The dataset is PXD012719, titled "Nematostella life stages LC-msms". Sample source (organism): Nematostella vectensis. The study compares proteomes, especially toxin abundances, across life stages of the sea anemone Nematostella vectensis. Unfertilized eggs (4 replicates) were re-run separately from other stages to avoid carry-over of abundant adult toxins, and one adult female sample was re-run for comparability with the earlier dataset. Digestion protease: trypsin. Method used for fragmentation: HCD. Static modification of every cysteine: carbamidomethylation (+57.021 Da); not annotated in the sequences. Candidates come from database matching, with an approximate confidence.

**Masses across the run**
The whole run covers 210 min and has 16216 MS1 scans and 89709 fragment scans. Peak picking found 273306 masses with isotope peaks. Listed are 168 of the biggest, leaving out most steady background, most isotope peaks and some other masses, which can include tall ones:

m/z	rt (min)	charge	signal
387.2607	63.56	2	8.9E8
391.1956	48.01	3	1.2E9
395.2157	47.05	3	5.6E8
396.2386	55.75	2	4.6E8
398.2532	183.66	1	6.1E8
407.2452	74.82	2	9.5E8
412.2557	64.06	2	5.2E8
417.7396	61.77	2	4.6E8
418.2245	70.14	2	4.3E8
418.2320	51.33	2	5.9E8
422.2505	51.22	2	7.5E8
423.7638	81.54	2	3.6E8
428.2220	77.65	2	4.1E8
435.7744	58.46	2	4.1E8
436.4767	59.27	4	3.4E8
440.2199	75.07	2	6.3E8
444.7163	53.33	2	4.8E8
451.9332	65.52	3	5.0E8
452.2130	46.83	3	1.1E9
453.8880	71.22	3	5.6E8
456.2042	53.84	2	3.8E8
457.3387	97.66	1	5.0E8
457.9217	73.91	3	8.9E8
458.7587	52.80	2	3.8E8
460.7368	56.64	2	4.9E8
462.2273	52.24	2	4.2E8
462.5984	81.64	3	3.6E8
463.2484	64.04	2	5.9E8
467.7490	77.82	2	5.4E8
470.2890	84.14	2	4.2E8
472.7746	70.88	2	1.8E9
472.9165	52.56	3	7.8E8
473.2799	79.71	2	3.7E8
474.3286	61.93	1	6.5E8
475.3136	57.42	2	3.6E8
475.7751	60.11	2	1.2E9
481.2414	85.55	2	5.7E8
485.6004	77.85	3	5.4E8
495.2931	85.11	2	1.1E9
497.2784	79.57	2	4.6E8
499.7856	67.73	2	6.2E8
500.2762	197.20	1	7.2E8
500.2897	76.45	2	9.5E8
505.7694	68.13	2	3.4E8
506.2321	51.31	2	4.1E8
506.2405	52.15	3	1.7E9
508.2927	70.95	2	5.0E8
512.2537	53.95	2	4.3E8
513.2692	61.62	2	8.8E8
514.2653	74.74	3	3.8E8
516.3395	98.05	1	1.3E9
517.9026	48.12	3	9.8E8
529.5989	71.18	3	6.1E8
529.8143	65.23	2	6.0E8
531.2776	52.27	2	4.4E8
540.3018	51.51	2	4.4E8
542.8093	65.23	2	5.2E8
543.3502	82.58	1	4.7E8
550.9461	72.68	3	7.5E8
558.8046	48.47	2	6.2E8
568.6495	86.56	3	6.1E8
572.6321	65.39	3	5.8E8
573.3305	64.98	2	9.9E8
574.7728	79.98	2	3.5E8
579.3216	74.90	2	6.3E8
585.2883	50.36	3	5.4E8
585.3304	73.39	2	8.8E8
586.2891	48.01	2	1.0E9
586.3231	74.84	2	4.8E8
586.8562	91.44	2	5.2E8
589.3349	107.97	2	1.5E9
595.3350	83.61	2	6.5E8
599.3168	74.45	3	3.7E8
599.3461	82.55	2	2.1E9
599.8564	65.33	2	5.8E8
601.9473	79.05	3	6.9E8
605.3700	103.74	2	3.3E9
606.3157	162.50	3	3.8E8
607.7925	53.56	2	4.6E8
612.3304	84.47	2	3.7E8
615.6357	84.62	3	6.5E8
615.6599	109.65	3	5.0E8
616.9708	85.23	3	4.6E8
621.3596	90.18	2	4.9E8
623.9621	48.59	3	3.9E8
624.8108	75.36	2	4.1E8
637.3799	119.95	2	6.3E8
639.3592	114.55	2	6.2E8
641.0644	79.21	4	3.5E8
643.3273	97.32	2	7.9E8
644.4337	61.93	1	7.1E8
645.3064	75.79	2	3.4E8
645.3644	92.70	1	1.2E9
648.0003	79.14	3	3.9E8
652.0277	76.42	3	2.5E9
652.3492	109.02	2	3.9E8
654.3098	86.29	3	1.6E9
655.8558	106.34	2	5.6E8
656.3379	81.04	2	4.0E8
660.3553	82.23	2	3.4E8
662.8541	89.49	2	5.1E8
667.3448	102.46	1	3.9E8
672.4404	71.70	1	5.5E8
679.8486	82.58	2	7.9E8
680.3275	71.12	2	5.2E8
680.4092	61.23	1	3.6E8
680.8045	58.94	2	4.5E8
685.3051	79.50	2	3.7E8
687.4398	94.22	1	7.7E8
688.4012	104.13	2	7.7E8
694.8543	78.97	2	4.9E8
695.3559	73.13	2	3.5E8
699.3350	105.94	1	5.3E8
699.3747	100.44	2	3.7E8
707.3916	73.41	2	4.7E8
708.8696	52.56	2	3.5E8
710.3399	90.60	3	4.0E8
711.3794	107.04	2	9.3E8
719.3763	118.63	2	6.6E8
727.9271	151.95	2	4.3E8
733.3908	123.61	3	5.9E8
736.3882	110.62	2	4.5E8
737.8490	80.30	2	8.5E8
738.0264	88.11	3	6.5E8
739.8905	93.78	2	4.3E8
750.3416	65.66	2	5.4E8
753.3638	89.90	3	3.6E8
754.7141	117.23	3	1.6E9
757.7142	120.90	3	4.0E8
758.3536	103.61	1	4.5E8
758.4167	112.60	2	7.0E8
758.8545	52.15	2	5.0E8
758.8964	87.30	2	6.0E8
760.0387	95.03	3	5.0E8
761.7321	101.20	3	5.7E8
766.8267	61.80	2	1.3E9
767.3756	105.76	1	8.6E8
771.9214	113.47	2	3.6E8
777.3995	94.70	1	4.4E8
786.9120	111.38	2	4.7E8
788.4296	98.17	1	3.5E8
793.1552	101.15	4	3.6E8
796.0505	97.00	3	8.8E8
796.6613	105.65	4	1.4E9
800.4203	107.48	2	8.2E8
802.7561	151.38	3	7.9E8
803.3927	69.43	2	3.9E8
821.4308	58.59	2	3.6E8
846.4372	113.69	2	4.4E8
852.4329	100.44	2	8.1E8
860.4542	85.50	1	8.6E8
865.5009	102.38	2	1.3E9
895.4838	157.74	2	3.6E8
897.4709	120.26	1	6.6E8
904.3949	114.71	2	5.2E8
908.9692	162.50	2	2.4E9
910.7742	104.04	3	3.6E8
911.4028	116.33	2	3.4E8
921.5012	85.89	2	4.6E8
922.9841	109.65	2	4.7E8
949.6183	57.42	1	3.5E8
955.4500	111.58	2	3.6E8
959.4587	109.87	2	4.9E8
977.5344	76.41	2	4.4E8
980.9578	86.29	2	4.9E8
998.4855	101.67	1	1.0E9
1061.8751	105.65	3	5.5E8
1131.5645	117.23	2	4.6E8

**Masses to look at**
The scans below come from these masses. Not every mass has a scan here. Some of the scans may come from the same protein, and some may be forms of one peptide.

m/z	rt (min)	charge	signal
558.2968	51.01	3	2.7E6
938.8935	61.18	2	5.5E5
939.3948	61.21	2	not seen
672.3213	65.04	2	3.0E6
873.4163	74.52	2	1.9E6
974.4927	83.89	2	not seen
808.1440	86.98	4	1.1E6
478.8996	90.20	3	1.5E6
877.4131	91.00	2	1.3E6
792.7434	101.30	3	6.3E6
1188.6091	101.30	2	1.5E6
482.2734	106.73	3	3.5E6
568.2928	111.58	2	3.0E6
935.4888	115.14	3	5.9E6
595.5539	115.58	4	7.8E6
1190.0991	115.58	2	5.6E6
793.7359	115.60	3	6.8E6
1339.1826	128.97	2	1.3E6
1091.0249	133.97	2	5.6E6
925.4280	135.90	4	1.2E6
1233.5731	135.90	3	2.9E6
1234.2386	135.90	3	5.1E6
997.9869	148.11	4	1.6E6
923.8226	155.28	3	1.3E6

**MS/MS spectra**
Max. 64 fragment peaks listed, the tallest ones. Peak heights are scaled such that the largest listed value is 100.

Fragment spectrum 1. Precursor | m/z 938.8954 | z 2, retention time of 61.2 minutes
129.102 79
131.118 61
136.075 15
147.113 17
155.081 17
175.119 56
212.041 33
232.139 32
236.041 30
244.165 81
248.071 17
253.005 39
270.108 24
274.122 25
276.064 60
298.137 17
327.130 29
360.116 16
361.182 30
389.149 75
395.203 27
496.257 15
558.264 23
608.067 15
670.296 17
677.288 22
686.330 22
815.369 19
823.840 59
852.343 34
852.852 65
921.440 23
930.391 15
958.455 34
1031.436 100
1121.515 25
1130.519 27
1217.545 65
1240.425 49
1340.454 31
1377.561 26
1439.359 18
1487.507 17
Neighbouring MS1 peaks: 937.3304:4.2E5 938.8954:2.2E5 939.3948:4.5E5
Sequence: TAGPGDCSVTDEQYGYR at M+1
Conf.: very high
Peak labels: 175.119 (y1); 395.203 (y3); 558.264 (y4); 686.330 (y5); 815.369 (y6); 930.391 (y7); 1031.436 (y8); 1130.519 (y9); 1217.545 (y10); 1377.561 (y11); 823.840 (y14(2+)); 852.343 (y15(2+)); 155.081 (b2-H2O); 270.108 (int(PGD)); 327.130 (int(GPGD)); 136.075 (imm Y); 852.852 (y15(2+) iso1)

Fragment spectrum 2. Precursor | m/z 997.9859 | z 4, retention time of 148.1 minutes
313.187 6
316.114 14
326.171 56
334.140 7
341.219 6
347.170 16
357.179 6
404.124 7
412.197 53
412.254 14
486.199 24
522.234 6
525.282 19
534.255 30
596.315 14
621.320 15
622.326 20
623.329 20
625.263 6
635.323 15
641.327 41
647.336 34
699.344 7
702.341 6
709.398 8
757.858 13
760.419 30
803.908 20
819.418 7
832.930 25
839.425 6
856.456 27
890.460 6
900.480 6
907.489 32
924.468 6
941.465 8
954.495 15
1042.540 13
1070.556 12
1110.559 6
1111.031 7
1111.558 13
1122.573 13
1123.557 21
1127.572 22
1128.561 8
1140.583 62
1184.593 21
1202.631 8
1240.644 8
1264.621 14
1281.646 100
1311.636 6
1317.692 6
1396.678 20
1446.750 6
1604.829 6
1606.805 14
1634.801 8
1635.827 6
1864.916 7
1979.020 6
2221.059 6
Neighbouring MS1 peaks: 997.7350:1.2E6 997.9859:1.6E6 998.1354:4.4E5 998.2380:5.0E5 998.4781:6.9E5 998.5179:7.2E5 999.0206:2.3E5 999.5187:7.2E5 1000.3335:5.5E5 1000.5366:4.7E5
Sequence: STYCLLNGLLDRDLTELNECPLDPGGYFIINGSEK at M+2
Conf.: high
Peak labels: 534.255 (y5); 647.336 (y6); 760.419 (y7); 907.489 (y8); 1070.556 (y9); 1127.572 (y10); 1184.593 (y11); 1281.646 (y12); 641.327 (y12(2+)); 1396.678 (y13); 1606.805 (y15); 803.908 (y15(2+)); 625.263 (b5); 1634.801 (b14); 1864.916 (b16); 2221.059 (b19); 1111.031 (b19(2+)); 890.460 (y8-NH3); 1110.559 (y10-NH3); 1264.621 (y12-NH3); 334.140 (b3-H2O); 326.171 (int(PLD)); 341.219 (int(LLN)); 357.179 (int(ELN)); 404.124 (int(NEC)); 486.199 (int(CPLD)); 522.234 (int(PGGYF)); 1111.558 (y10-NH3 iso1)

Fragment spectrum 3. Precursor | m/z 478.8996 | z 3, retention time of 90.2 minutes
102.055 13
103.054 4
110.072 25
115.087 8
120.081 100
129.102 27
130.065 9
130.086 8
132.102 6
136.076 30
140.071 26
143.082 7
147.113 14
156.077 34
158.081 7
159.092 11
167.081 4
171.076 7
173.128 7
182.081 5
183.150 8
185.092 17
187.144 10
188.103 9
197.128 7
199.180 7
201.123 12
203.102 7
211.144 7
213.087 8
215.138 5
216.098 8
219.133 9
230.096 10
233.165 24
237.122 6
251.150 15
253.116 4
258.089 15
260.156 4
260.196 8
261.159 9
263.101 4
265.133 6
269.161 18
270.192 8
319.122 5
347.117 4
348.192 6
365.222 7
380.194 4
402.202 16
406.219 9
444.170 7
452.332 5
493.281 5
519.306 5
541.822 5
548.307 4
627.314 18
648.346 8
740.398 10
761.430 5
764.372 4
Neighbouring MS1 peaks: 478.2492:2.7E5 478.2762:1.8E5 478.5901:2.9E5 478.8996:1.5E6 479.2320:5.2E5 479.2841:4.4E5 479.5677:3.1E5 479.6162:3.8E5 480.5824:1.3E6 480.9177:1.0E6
Sequence: ETPCWIEIHLH
Conf.: very high
Peak labels: 156.077 (y1); 269.161 (y2); 406.219 (y3); 519.306 (y4); 260.156 (y4(2+)); 648.346 (y5); 761.430 (y6); 402.202 (y9(3+)); 251.150 (y2-H2O); 213.087 (b2-H2O); 102.055 (a1); 203.102 (a2); 380.194 (int(EIH)); 444.170 (int(PCW)); 110.072 (imm H); 159.092 (imm W)

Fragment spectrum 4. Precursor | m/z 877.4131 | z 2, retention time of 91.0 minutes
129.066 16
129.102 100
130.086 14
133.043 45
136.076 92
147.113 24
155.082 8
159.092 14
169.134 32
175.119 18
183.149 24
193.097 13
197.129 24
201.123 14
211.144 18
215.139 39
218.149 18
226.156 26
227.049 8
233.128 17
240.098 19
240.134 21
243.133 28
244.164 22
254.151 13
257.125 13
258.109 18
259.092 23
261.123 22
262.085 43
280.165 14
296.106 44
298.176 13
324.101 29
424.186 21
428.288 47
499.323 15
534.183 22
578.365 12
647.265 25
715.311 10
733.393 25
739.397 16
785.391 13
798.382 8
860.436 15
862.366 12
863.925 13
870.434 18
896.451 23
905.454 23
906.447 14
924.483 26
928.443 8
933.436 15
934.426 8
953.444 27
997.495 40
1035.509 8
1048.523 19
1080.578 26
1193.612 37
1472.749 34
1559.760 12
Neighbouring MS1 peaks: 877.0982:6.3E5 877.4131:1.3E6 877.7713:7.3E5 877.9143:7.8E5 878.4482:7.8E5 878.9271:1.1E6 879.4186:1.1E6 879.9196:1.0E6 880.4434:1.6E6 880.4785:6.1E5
Sequence: ELASGDEQYDFAPLAK
Conf.: moderate
Peak labels: 147.113 (y1); 218.149 (y2); 428.288 (y4); 499.323 (y5); 924.483 (y8); 243.133 (b2); 129.102 (y1-H2O); 130.086 (y1-NH3); 201.123 (y2-NH3); 1035.509 (y9-NH3); 215.139 (a2); 136.076 (imm Y)

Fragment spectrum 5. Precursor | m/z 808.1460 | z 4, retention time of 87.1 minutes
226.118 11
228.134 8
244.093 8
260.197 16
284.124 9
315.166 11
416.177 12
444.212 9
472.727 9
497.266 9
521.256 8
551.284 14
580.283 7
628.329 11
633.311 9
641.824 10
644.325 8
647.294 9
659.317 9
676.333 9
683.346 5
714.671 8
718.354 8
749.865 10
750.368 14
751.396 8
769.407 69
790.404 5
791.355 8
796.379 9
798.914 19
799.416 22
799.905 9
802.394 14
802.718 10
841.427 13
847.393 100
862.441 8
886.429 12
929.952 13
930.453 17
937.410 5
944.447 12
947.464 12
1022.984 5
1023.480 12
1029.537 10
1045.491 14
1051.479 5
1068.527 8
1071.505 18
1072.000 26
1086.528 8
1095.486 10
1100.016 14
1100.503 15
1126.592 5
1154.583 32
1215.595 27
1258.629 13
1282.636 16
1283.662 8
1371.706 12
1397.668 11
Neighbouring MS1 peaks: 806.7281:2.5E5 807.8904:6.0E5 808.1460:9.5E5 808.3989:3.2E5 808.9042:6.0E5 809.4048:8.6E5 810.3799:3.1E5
Sequence: KLEQEVNSTGPGESFFIQCDVTKEEDLK at M+2
Conf.: high
Peak labels: 260.197 (y2); 633.311 (y5); 862.441 (y7); 886.429 (y14(2+)); 929.952 (y15(2+)); 1022.984 (y17(2+)); 1071.505 (y18(2+)); 714.671 (y18(3+)); 1100.016 (y19(2+)); 796.379 (y21(3+)); 628.329 (b5); 841.427 (b7); 1029.537 (b9); 1086.528 (b10); 802.394 (b15(2+)); 1068.527 (b10-H2O); 676.333 (b13-H2O(2+)); 284.124 (int(PGE)); 930.453 (y15(2+) iso1); 1023.480 (y17(2+) iso1); 1072.000 (y18(2+) iso1)

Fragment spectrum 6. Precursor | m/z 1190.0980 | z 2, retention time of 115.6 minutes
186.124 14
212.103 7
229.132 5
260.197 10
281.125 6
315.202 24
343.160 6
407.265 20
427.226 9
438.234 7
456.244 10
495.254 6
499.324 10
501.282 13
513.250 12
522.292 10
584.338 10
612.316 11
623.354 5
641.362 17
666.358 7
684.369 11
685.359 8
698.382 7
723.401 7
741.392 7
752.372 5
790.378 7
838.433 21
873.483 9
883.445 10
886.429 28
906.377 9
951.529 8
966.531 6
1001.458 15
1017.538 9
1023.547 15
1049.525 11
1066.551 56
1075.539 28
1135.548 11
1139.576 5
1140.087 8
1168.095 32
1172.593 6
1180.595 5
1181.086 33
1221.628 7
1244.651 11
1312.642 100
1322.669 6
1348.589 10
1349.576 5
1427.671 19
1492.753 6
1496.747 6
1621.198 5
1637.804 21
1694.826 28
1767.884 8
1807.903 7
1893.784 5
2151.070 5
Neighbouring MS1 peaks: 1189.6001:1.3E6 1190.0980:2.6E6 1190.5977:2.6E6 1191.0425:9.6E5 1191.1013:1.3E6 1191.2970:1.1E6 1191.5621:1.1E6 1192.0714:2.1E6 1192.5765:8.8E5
Sequence: EVFHVSAIHDPAFEWIWPAK
Conf.: high
Peak labels: 315.202 (y3); 501.282 (y4); 1244.651 (y10); 1496.747 (y12); 1767.884 (y15); 2151.070 (y18); 513.250 (b4); 612.316 (b5); 1135.548 (b10); 790.378 (b14(2+)); 752.372 (b7-H2O); 1181.086 (precursor-H2O(2+))

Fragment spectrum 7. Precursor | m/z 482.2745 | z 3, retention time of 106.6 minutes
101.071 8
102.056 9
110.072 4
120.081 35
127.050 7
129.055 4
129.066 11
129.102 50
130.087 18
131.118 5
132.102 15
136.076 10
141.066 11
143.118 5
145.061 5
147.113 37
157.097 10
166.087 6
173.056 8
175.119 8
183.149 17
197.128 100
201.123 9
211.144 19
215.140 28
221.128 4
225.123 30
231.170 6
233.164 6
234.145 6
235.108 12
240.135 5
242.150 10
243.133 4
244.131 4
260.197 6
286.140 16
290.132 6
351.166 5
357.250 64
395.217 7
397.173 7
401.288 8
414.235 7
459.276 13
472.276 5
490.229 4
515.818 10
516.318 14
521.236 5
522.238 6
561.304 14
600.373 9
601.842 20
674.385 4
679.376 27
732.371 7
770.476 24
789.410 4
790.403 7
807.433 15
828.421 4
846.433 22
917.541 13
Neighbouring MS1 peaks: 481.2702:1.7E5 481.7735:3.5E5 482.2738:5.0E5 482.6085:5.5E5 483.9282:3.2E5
Sequence: ELGDIFGIKDPLK
Conf.: very high
Peak labels: 147.113 (y1); 260.197 (y2); 357.250 (y3); 472.276 (y4); 600.373 (y5); 770.476 (y7); 917.541 (y8); 459.276 (y8(2+)); 515.818 (y9(2+)); 601.842 (y11(2+)); 243.133 (b2); 129.102 (y1-H2O); 130.087 (y1-NH3); 225.123 (b2-H2O); 397.173 (b4-H2O); 102.056 (a1); 215.140 (a2); 286.140 (int(LGD)); 414.235 (int(GIKD)); 120.081 (imm F)

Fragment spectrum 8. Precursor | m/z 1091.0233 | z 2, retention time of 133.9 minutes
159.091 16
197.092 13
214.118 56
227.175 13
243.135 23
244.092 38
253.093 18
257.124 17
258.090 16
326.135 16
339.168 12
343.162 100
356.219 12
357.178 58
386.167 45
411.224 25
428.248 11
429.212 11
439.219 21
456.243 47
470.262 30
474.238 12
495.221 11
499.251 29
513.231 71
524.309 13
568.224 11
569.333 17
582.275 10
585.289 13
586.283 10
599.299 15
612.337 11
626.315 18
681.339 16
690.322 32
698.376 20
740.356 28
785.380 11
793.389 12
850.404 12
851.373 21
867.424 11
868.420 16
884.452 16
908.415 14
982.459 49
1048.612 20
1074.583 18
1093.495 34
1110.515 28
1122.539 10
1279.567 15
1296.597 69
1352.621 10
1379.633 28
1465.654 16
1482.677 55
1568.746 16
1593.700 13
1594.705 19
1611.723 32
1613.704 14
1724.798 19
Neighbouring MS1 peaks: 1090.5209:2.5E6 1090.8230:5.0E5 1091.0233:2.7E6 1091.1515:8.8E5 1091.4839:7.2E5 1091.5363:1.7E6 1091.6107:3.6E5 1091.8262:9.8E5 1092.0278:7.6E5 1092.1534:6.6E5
Sequence: VNELLEWWQNQNIHDEL at M+1
Conf.: very high
Peak labels: 513.231 (y4); 626.315 (y5); 740.356 (y6); 868.420 (y7); 982.459 (y8); 1110.515 (y9); 1296.597 (y10); 1482.677 (y11); 1611.723 (y12); 1724.798 (y13); 214.118 (b2); 343.162 (b3); 456.243 (b4); 569.333 (b5); 698.376 (b6); 884.452 (b7); 243.135 (y2-H2O); 495.221 (y4-H2O); 850.404 (y7-H2O); 1093.495 (y9-NH3); 1279.567 (y10-NH3); 1465.654 (y11-NH3); 1593.700 (y12-H2O); 1594.705 (y12-NH3); 197.092 (b2-NH3); 326.135 (b3-NH3); 439.219 (b4-NH3); 681.339 (b6-NH3); 867.424 (b7-NH3); 428.248 (a4); 227.175 (int(LL)); 244.092 (int(NE)); 253.093 (int(HD)); 339.168 (int(NEL-H2O)); 356.219 (int(ELL)); 357.178 (int(NEL)); 429.212 (int(LEW)); 470.262 (int(NELL)); 159.091 (imm W)

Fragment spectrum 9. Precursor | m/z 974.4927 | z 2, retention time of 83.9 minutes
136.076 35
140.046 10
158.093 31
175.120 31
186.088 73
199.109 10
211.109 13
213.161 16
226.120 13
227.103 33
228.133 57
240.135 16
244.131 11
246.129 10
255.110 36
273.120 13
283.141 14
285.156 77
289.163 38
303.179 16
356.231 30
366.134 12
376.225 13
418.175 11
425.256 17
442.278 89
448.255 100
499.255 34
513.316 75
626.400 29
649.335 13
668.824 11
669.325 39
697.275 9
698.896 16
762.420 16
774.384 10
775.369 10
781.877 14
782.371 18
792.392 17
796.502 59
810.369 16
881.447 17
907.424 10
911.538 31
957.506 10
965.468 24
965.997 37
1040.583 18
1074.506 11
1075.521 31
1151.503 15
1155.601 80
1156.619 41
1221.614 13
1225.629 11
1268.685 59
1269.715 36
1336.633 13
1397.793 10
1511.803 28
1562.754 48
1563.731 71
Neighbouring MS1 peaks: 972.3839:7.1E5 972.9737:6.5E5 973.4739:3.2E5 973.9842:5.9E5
Sequence: NASYDKLDEDGLIAPGIR at M+1
Conf.: very high
Peak labels: 175.120 (y1); 442.278 (y4); 513.316 (y5); 626.400 (y6); 796.502 (y8); 911.538 (y9); 1040.583 (y10); 1155.601 (y11); 1268.685 (y12); 698.896 (y13(2+)); 1511.803 (y14); 881.447 (y16(2+)); 186.088 (b2); 273.120 (b3); 792.392 (b7); 907.424 (b8); 1151.503 (b10); 425.256 (y4-NH3); 255.110 (b3-H2O); 418.175 (b4-H2O); 774.384 (b7-H2O); 775.369 (b7-NH3); 158.093 (a2); 226.120 (int(APG)); 244.131 (int(DK)); 136.076 (imm Y)

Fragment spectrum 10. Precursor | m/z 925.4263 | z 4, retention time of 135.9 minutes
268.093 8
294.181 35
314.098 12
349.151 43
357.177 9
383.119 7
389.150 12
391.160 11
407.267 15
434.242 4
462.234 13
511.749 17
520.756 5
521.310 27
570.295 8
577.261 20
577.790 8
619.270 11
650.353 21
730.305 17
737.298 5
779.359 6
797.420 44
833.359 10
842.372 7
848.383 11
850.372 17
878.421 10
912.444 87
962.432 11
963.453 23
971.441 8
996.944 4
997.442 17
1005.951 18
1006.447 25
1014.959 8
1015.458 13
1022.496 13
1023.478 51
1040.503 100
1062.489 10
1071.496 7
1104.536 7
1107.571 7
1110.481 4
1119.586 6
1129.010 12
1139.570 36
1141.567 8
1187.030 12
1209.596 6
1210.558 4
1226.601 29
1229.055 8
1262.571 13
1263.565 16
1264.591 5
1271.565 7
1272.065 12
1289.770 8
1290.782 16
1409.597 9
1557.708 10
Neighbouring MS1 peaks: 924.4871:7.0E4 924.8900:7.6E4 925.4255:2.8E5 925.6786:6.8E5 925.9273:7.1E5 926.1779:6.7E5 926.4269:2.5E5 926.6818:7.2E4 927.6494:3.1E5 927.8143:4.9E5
Sequence: YGQLDCLINNAGTHPDATSIDDTSVQDFENLFK
Conf.: very high
Peak labels: 294.181 (y2); 407.267 (y3); 521.310 (y4); 650.353 (y5); 797.420 (y6); 912.444 (y7); 1040.503 (y8); 520.756 (y8(2+)); 1139.570 (y9); 570.295 (y9(2+)); 1226.601 (y10); 349.151 (b3); 462.234 (b4); 577.261 (b5); 737.298 (b6); 850.372 (b7); 963.453 (b8); 1262.571 (b11); 1557.708 (b14); 779.359 (b14(2+)); 971.441 (b18(2+)); 1014.959 (b19(2+)); 1071.496 (b20(2+)); 1129.010 (b21(2+)); 1022.496 (y8-H2O); 1023.478 (y8-NH3); 511.749 (y8-H2O(2+)); 1210.558 (y22-NH3(2+)); 833.359 (b7-NH3); 962.432 (b18-H2O(2+)); 1005.951 (b19-H2O(2+)); 1006.447 (b19-NH3(2+)); 1062.489 (b20-H2O(2+)); 1271.565 (b24-H2O(2+)); 1272.065 (b24-NH3(2+)); 434.242 (a4); 357.177 (int(QLD)); 389.150 (int(LDC)); 391.160 (int(QDF)); 1015.458 (b19(2+) iso1); 1263.565 (b11 iso1)

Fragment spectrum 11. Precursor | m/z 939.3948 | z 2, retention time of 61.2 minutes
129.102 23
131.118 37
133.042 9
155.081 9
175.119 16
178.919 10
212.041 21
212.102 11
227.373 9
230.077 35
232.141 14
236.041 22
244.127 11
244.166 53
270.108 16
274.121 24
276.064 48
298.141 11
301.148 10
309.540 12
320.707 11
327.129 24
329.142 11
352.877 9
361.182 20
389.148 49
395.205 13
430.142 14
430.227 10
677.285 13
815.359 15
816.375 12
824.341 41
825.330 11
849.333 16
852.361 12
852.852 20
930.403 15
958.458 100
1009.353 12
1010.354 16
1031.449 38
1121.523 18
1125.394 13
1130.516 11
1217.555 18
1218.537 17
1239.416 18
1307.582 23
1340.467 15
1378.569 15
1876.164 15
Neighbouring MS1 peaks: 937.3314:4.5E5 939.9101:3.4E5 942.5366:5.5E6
Sequence: TAGPGDCSVTDEQYGYR at M+2
Conf.: very high
Peak labels: 175.119 (y1); 395.205 (y3); 815.359 (y6); 930.403 (y7); 1031.449 (y8); 1130.516 (y9); 1217.555 (y10); 852.361 (y15(2+)); 155.081 (b2-H2O); 212.102 (b3-H2O); 133.042 (imm C(cam))

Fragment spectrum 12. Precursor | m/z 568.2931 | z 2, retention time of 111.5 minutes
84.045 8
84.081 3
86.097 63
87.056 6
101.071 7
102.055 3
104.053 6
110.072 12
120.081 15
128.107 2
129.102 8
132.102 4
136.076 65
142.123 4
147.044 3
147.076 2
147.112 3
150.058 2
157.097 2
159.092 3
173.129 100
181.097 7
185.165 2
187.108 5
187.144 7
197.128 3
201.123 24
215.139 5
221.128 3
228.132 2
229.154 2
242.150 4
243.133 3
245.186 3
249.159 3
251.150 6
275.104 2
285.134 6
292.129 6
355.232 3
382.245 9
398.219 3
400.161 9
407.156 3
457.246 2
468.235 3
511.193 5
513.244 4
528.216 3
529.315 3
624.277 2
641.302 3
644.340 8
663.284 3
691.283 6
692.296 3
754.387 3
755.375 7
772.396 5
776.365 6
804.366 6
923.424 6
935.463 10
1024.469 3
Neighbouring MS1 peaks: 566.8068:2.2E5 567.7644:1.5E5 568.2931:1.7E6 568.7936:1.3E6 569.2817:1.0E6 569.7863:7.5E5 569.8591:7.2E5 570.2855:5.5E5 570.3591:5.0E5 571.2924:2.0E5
Sequence: SLYQDFHLL
Conf.: very high
Peak labels: 132.102 (y1); 245.186 (y2); 382.245 (y3); 529.315 (y4); 644.340 (y5); 772.396 (y6); 935.463 (y7); 468.235 (y7(2+)); 201.123 (b2); 754.387 (y6-H2O); 755.375 (y6-NH3); 173.129 (a2); 251.150 (int(HL)); 285.134 (int(FH)); 292.129 (int(YQ)); 398.219 (int(FHL)); 400.161 (int(DFH)); 407.156 (int(YQD)); 513.244 (int(DFHL)); 84.045 (imm Q-NH3); 86.097 (imm L/I); 101.071 (imm Q); 110.072 (imm H); 120.081 (imm F); 136.076 (imm Y)

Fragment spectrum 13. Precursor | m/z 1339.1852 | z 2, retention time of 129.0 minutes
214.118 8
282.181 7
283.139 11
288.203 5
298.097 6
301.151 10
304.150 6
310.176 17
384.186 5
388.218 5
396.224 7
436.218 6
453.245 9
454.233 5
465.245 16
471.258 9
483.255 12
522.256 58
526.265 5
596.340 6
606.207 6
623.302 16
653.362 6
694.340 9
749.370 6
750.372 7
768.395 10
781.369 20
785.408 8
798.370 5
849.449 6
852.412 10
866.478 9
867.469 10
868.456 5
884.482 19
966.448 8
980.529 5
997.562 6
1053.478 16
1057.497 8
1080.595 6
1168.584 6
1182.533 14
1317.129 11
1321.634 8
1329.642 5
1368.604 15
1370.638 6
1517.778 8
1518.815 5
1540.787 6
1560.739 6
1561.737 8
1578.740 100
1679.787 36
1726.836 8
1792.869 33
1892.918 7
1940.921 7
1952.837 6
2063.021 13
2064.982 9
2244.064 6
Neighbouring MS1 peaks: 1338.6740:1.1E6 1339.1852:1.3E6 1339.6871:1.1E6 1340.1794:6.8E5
Sequence: VNSLSIGNVLTPLWESNASATPDYK at M+1
Conf.: very high
Peak labels: 310.176 (y2); 522.256 (y4); 623.302 (y5); 694.340 (y6); 781.369 (y7); 852.412 (y8); 966.448 (y9); 1053.478 (y10); 1182.533 (y11); 1368.604 (y12); 1578.740 (y14); 1679.787 (y15); 1792.869 (y16); 2063.021 (y19); 214.118 (b2); 301.151 (b3); 785.408 (b8); 884.482 (b9); 997.562 (b10); 1560.739 (y14-H2O); 283.139 (b3-H2O); 396.224 (b4-H2O); 483.255 (b5-H2O); 596.340 (b6-H2O); 653.362 (b7-H2O); 768.395 (b8-NH3); 866.478 (b9-H2O); 980.529 (b10-NH3); 1080.595 (b11-H2O); 526.265 (int(PLWE)); 1561.737 (y14-H2O iso1)

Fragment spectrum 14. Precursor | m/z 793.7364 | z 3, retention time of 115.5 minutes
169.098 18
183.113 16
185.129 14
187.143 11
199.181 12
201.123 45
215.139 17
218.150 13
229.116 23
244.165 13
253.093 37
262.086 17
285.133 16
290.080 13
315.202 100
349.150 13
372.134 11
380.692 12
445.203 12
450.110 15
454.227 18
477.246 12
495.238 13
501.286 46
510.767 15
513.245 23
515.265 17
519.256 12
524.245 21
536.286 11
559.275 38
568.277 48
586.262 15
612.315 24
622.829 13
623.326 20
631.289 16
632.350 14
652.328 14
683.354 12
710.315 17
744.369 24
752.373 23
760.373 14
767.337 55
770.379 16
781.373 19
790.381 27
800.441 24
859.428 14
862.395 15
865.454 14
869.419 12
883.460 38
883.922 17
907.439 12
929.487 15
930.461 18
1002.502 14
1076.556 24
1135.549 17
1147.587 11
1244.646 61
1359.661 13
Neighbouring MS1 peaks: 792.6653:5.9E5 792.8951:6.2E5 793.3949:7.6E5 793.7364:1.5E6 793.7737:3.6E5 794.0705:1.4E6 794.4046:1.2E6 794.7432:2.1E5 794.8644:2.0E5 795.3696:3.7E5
Same neutral mass as scan 6, in a different charge state and at about the same time. The peaks in common include that scan's b4, b5, b10, b14(2+), y3, y4 and y10.
Sequence: EVFHVSAIHDPAFEWIWPAK
Conf.: very high
Peak labels: 218.150 (y2); 315.202 (y3); 501.286 (y4); 800.441 (y6); 929.487 (y7); 1076.556 (y8); 1147.587 (y9); 1244.646 (y10); 622.829 (y10(2+)); 1359.661 (y11); 1002.502 (y17(2+)); 229.116 (b2); 513.245 (b4); 612.315 (b5); 770.379 (b7); 883.460 (b8); 510.767 (b9(2+)); 1135.549 (b10); 568.277 (b10(2+)); 652.328 (b12(2+)); 790.381 (b14(2+)); 495.238 (b4-H2O); 752.373 (b7-H2O); 865.454 (b8-H2O); 559.275 (b10-H2O(2+)); 781.373 (b14-H2O(2+)); 201.123 (a2); 169.098 (int(PA)); 185.129 (int(AI)); 253.093 (int(HD)); 285.133 (int(FH)); 631.289 (int(PAFEW)); 744.369 (int(PAFEWI))

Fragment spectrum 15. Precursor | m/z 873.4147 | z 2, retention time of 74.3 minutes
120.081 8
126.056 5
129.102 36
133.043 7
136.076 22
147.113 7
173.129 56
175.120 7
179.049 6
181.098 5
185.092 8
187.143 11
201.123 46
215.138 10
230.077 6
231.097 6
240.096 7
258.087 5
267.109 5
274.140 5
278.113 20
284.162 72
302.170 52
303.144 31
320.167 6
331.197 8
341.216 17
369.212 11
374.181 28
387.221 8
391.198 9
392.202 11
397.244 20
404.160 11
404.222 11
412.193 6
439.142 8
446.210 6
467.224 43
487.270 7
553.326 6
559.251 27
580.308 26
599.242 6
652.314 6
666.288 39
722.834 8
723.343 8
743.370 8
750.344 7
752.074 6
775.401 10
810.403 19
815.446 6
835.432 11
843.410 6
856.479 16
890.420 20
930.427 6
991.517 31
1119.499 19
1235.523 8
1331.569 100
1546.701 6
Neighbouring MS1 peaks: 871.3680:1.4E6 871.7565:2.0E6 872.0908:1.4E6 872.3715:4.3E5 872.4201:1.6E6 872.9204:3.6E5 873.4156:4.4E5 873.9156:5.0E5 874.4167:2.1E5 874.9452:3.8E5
Sequence: TVTLPDNDDELEGTAR
Conf.: very high
Peak labels: 175.120 (y1); 404.222 (y4); 775.401 (y7); 890.420 (y8); 1119.499 (y10); 1331.569 (y12); 666.288 (y12(2+)); 722.834 (y13(2+)); 201.123 (b2); 302.170 (b3); 284.162 (b3-H2O); 397.244 (b4-H2O); 173.129 (a2); 187.143 (int(TL-CO)); 215.138 (int(TL)); 230.077 (int(DN))

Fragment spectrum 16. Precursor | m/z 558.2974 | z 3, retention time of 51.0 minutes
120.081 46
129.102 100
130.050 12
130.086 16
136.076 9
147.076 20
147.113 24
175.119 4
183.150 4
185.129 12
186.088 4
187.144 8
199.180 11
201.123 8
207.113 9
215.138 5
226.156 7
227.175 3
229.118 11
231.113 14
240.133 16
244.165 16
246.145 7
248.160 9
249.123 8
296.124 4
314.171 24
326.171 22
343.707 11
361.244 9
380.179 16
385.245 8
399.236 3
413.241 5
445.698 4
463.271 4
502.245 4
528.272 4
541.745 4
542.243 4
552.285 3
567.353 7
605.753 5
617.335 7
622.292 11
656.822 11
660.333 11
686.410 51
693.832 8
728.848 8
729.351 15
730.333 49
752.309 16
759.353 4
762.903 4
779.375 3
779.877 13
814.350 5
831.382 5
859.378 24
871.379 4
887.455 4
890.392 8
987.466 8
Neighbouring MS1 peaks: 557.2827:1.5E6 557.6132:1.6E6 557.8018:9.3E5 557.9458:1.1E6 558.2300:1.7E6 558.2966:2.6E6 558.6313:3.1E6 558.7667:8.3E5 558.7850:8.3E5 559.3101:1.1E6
Sequence: RLEESDEKPIDITK
Conf.: very high
Peak labels: 147.113 (y1); 248.160 (y2); 361.244 (y3); 686.410 (y6); 343.707 (y6(2+)); 399.236 (b3); 528.272 (b4); 730.333 (b6); 859.378 (b7); 987.466 (b8); 656.822 (b11(2+)); 129.102 (y1-H2O); 130.086 (y1-NH3); 463.271 (y8-H2O(2+)); 693.832 (y12-NH3(2+)); 831.382 (a7); 326.171 (int(PID))

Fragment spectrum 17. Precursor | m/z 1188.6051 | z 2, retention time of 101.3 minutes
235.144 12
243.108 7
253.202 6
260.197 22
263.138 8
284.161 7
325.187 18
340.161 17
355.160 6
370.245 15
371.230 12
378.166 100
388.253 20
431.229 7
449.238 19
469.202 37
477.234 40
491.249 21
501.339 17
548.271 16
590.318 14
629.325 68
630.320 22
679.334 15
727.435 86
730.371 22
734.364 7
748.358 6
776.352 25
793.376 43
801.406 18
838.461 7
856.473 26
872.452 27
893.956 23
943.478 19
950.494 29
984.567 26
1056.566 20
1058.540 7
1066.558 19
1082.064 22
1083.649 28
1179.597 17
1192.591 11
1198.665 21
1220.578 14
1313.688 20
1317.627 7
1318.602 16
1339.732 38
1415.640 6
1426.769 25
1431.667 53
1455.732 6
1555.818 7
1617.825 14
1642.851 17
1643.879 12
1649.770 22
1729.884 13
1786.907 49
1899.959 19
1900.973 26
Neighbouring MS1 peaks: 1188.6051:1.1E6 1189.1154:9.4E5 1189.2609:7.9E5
Sequence: VDYVLGSSELDDVKEPEIQLK
Conf.: high
Peak labels: 260.197 (y2); 388.253 (y3); 501.339 (y4); 727.435 (y6); 856.473 (y7); 984.567 (y8); 1083.649 (y9); 1198.665 (y10); 1313.688 (y11); 1426.769 (y12); 1555.818 (y13); 1642.851 (y14); 1729.884 (y15); 1786.907 (y16); 893.956 (y16(2+)); 1899.959 (y17); 950.494 (y17(2+)); 378.166 (b3); 477.234 (b4); 590.318 (b5); 734.364 (b7); 1649.770 (b15); 370.245 (y3-H2O); 371.230 (y3-NH3); 838.461 (y7-H2O); 629.325 (b6-H2O); 449.238 (a4); 1179.597 (precursor-H2O(2+)); 235.144 (int(YV-CO)); 263.138 (int(YV)); 491.249 (int(DYVL)); 1900.973 (y17 iso1)

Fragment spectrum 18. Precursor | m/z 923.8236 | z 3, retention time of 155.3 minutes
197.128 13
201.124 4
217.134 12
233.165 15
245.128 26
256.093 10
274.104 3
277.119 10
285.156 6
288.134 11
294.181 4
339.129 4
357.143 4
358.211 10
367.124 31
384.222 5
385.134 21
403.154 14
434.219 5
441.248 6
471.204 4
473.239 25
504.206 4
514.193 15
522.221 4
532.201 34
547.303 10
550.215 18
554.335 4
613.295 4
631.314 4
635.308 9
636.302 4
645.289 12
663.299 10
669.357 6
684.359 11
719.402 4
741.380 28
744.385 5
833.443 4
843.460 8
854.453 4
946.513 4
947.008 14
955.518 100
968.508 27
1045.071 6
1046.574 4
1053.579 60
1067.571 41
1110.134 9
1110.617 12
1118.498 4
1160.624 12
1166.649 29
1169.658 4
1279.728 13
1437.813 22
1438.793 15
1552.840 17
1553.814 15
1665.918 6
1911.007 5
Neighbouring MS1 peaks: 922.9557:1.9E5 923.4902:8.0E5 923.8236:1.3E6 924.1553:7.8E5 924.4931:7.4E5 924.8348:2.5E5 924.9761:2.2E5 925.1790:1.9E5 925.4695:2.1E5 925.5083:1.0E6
Sequence: EDGTFIPVPFIDGTLVVNIGHLMQR at M+1
Conf.: very high
Peak labels: 434.219 (y3); 547.303 (y4); 684.359 (y5); 741.380 (y6); 854.453 (y7); 968.508 (y8); 1067.571 (y9); 1166.649 (y10); 1279.728 (y11); 1437.813 (y13); 719.402 (y13(2+)); 1552.840 (y14); 1665.918 (y15); 955.518 (y17(2+)); 1053.579 (y19(2+)); 1110.134 (y20(2+)); 550.215 (b5); 663.299 (b6); 946.513 (y17-H2O(2+)); 947.008 (y17-NH3(2+)); 1045.071 (y19-NH3(2+)); 385.134 (b4-H2O); 532.201 (b5-H2O); 645.289 (b6-H2O); 274.104 (a3); 522.221 (a5); 635.308 (a6); 197.128 (int(PV)); 217.134 (int(PF-CO)); 245.128 (int(PF)); 285.156 (int(NIG)); 294.181 (int(PVP)); 358.211 (int(FIP)); 384.222 (int(VNIG)); 441.248 (int(PVPF)); 473.239 (int(PFID)); 554.335 (int(PVPFI)); 669.357 (int(PVPFID))

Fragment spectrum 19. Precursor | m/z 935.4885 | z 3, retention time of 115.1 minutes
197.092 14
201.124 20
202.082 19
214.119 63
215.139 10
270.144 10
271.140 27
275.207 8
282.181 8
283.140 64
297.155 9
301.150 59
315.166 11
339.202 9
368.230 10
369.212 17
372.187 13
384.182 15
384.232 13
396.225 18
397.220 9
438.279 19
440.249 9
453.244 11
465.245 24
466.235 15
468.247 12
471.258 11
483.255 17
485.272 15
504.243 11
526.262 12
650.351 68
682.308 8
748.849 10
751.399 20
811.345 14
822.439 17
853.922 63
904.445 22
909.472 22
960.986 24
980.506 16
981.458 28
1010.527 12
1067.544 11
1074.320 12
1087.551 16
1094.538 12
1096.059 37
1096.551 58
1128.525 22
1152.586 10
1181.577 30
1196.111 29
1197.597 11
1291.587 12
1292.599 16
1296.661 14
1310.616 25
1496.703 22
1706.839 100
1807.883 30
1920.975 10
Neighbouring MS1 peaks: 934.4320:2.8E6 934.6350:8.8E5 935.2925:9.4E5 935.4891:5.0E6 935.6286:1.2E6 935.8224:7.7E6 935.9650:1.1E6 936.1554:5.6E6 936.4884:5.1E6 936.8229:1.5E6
Sequence: VNSLSIGNVLTPLWESNASATPDYKK
Conf.: very high
Peak labels: 275.207 (y2); 650.351 (y5); 751.399 (y6); 822.439 (y7); 909.472 (y8); 980.506 (y9); 1094.538 (y10); 1181.577 (y11); 1310.616 (y12); 1496.703 (y13); 748.849 (y13(2+)); 1706.839 (y15); 853.922 (y15(2+)); 1807.883 (y16); 904.445 (y16(2+)); 1920.975 (y17); 960.986 (y17(2+)); 1010.527 (y18(2+)); 1067.544 (y19(2+)); 1096.059 (y20(2+)); 1152.586 (y21(2+)); 1196.111 (y22(2+)); 214.119 (b2); 301.150 (b3); 1292.599 (y12-H2O); 1087.551 (y20-NH3(2+)); 197.092 (b2-NH3); 283.140 (b3-H2O); 396.225 (b4-H2O); 483.255 (b5-H2O); 201.124 (int(SL)); 202.082 (int(NS)); 215.139 (int(LT)); 270.144 (int(ATP)); 271.140 (int(GNV)); 297.155 (int(NSL-H2O)); 315.166 (int(NSL)); 372.187 (int(SIGN)); 397.220 (int(PLW)); 504.243 (int(PDYK)); 526.262 (int(PLWE))

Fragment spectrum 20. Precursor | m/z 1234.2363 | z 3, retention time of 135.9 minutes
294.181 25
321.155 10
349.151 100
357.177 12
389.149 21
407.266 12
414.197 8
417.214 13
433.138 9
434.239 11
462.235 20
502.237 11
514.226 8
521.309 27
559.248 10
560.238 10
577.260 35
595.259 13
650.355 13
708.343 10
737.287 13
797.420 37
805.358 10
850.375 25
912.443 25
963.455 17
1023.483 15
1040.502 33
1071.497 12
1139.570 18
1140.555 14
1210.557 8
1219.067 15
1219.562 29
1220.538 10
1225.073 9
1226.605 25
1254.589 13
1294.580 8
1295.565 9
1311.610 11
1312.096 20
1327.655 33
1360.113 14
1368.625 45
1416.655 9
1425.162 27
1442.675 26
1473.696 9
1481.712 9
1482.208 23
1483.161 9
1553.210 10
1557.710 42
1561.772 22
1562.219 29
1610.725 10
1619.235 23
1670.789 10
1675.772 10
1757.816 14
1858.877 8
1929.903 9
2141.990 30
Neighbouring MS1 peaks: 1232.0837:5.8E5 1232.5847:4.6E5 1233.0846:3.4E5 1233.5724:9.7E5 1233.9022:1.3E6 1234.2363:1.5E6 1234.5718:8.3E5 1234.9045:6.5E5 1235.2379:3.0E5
Sequence: YGQLDCLINNAGTHPDATSIDDTSVQDFENLFK at M+2
Conf.: very high
Peak labels: 294.181 (y2); 407.266 (y3); 521.309 (y4); 650.355 (y5); 797.420 (y6); 912.443 (y7); 1040.502 (y8); 1139.570 (y9); 1226.605 (y10); 1327.655 (y11); 1442.675 (y12); 1670.789 (y14); 1757.816 (y15); 1858.877 (y16); 1929.903 (y17); 1219.067 (y22(2+)); 1254.589 (y23(2+)); 1311.610 (y24(2+)); 1368.625 (y25(2+)); 1425.162 (y26(2+)); 1481.712 (y27(2+)); 1619.235 (y29(2+)); 1675.772 (y30(2+)); 349.151 (b3); 462.235 (b4); 577.260 (b5); 737.287 (b6); 850.375 (b7); 963.455 (b8); 1557.710 (b14); 2141.990 (b20); 1071.497 (b20(2+)); 1023.483 (y8-NH3); 1210.557 (y22-NH3(2+)); 1360.113 (y25-NH3(2+)); 1416.655 (y26-NH3(2+)); 1553.210 (y28-NH3(2+)); 1610.725 (y29-NH3(2+)); 559.248 (b5-H2O); 560.238 (b5-NH3); 321.155 (a3); 434.239 (a4); 357.177 (int(QLD)); 389.149 (int(LDC)); 414.197 (int(GQLD)); 1219.562 (y22(2+) iso1); 1482.208 (y27(2+) iso1)

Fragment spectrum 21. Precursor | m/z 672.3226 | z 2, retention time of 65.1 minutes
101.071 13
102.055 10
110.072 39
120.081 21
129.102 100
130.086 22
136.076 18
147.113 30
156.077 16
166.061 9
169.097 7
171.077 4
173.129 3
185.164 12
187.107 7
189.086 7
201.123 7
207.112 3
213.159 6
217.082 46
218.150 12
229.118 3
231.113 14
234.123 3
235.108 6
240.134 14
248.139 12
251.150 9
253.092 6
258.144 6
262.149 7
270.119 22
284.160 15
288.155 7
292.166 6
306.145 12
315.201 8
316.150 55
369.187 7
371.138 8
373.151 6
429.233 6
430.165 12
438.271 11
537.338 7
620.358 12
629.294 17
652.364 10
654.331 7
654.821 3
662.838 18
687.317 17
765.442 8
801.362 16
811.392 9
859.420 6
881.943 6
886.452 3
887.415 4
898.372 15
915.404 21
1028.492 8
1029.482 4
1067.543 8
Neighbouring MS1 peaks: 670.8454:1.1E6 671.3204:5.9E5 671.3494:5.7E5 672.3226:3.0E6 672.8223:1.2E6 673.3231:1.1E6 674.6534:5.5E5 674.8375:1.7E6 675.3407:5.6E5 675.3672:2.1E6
Sequence: TDVINNGGGFVNH
Conf.: very high
Peak labels: 156.077 (y1); 270.119 (y2); 369.187 (y3); 687.317 (y7); 801.362 (y8); 915.404 (y9); 1028.492 (y10); 217.082 (b2); 316.150 (b3); 429.233 (b4); 253.092 (y2-NH3); 898.372 (y9-NH3); 189.086 (a2); 288.155 (a3); 110.072 (imm H); 120.081 (imm F)

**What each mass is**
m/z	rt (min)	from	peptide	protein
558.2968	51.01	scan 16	RLEESDEKPIDITK	Uncharacterized protein (A7S7U4)
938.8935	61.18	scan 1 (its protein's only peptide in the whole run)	TAGPGDCSVTDEQYGYR at M+1	MRH domain-containing protein (A7RPB2) (rests on one peptide)
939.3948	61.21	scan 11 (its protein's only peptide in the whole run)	TAGPGDCSVTDEQYGYR at M+2	MRH domain-containing protein (A7RPB2) (rests on one peptide)
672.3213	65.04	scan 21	TDVINNGGGFVNH	Superoxide dismutase (A7RUV6)
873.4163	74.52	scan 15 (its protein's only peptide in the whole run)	TVTLPDNDDELEGTAR	DNA-directed RNA polymerase subunit beta (A7SHD8) (rests on one peptide)
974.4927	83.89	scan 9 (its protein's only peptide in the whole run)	NASYDKLDEDGLIAPGIR at M+1	DNA-directed RNA polymerase subunit beta (A7SHD8) (rests on one peptide)
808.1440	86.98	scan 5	KLEQEVNSTGPGESFFIQCDVTKEEDLK at M+2	17-beta-hydroxysteroid dehydrogenase 14 (A7SFM0)
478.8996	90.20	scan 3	ETPCWIEIHLH	Mothers against decapentaplegic homolog (A7SY32)
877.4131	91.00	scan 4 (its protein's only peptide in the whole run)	ELASGDEQYDFAPLAK (uncertain)	MRH domain-containing protein (A7RPB2), if the peptide is right (rests on one peptide)
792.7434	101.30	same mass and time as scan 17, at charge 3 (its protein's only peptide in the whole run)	VDYVLGSSELDDVKEPEIQLK	COMM domain-containing protein (A7RHE2) (rests on one peptide)
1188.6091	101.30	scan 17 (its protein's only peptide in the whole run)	VDYVLGSSELDDVKEPEIQLK	COMM domain-containing protein (A7RHE2) (rests on one peptide)
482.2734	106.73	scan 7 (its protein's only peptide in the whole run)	ELGDIFGIKDPLK	RING-type E3 ubiquitin transferase (A7SDG7) (rests on one peptide)
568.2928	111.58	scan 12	SLYQDFHLL	Fe2OG dioxygenase domain-containing protein (A7SVG0)
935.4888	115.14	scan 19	VNSLSIGNVLTPLWESNASATPDYKK	17-beta-hydroxysteroid dehydrogenase 14 (A7SFM0)
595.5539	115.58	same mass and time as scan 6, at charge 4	EVFHVSAIHDPAFEWIWPAK	Fe2OG dioxygenase domain-containing protein (A7SVG0)
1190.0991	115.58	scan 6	EVFHVSAIHDPAFEWIWPAK	Fe2OG dioxygenase domain-containing protein (A7SVG0)
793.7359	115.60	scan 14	EVFHVSAIHDPAFEWIWPAK	Fe2OG dioxygenase domain-containing protein (A7SVG0)
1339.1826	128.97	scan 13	VNSLSIGNVLTPLWESNASATPDYK at M+1	17-beta-hydroxysteroid dehydrogenase 14 (A7SFM0)
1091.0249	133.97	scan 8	VNELLEWWQNQNIHDEL at M+1	Superoxide dismutase (A7RUV6)
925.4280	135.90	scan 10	YGQLDCLINNAGTHPDATSIDDTSVQDFENLFK	17-beta-hydroxysteroid dehydrogenase 14 (A7SFM0)
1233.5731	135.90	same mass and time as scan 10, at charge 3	YGQLDCLINNAGTHPDATSIDDTSVQDFENLFK	17-beta-hydroxysteroid dehydrogenase 14 (A7SFM0)
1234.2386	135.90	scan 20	YGQLDCLINNAGTHPDATSIDDTSVQDFENLFK at M+2	17-beta-hydroxysteroid dehydrogenase 14 (A7SFM0)
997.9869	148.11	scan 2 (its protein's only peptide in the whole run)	STYCLLNGLLDRDLTELNECPLDPGGYFIINGSEK at M+2	DNA-directed RNA polymerase subunit beta (A7SHD8) (rests on one peptide)
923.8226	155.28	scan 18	EDGTFIPVPFIDGTLVVNIGHLMQR at M+1	Fe2OG dioxygenase domain-containing protein (A7SVG0)

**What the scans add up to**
- Scans 2, 9 and 15: 3 peptides of DNA-directed RNA polymerase subunit beta (NEMVEDRAFT_v1g189883, A7SHD8). These scans cover residues 162-196, 846-863 and 874-889 of its 1182 residues.
- Scans 5, 10, 13, 19 and 20: 4 peptides of 17-beta-hydroxysteroid dehydrogenase 14 (NEMVEDRAFT_v1g244933, A7SFM0). These scans cover residues 51-78, 88-120 and 187-212 of its 271 residues.
- Scans 6, 12, 14 and 18: 3 peptides of Fe2OG dioxygenase domain-containing protein (NEMVEDRAFT_v1g218078, A7SVG0). These scans cover residues 122-141, 152-160 and 237-261 of its 304 residues.
- Scans 8 and 21: 2 peptides of Superoxide dismutase (NEMVEDRAFT_v1g94316, A7RUV6). These scans cover residues 63-75 and 192-208 of its 208 residues.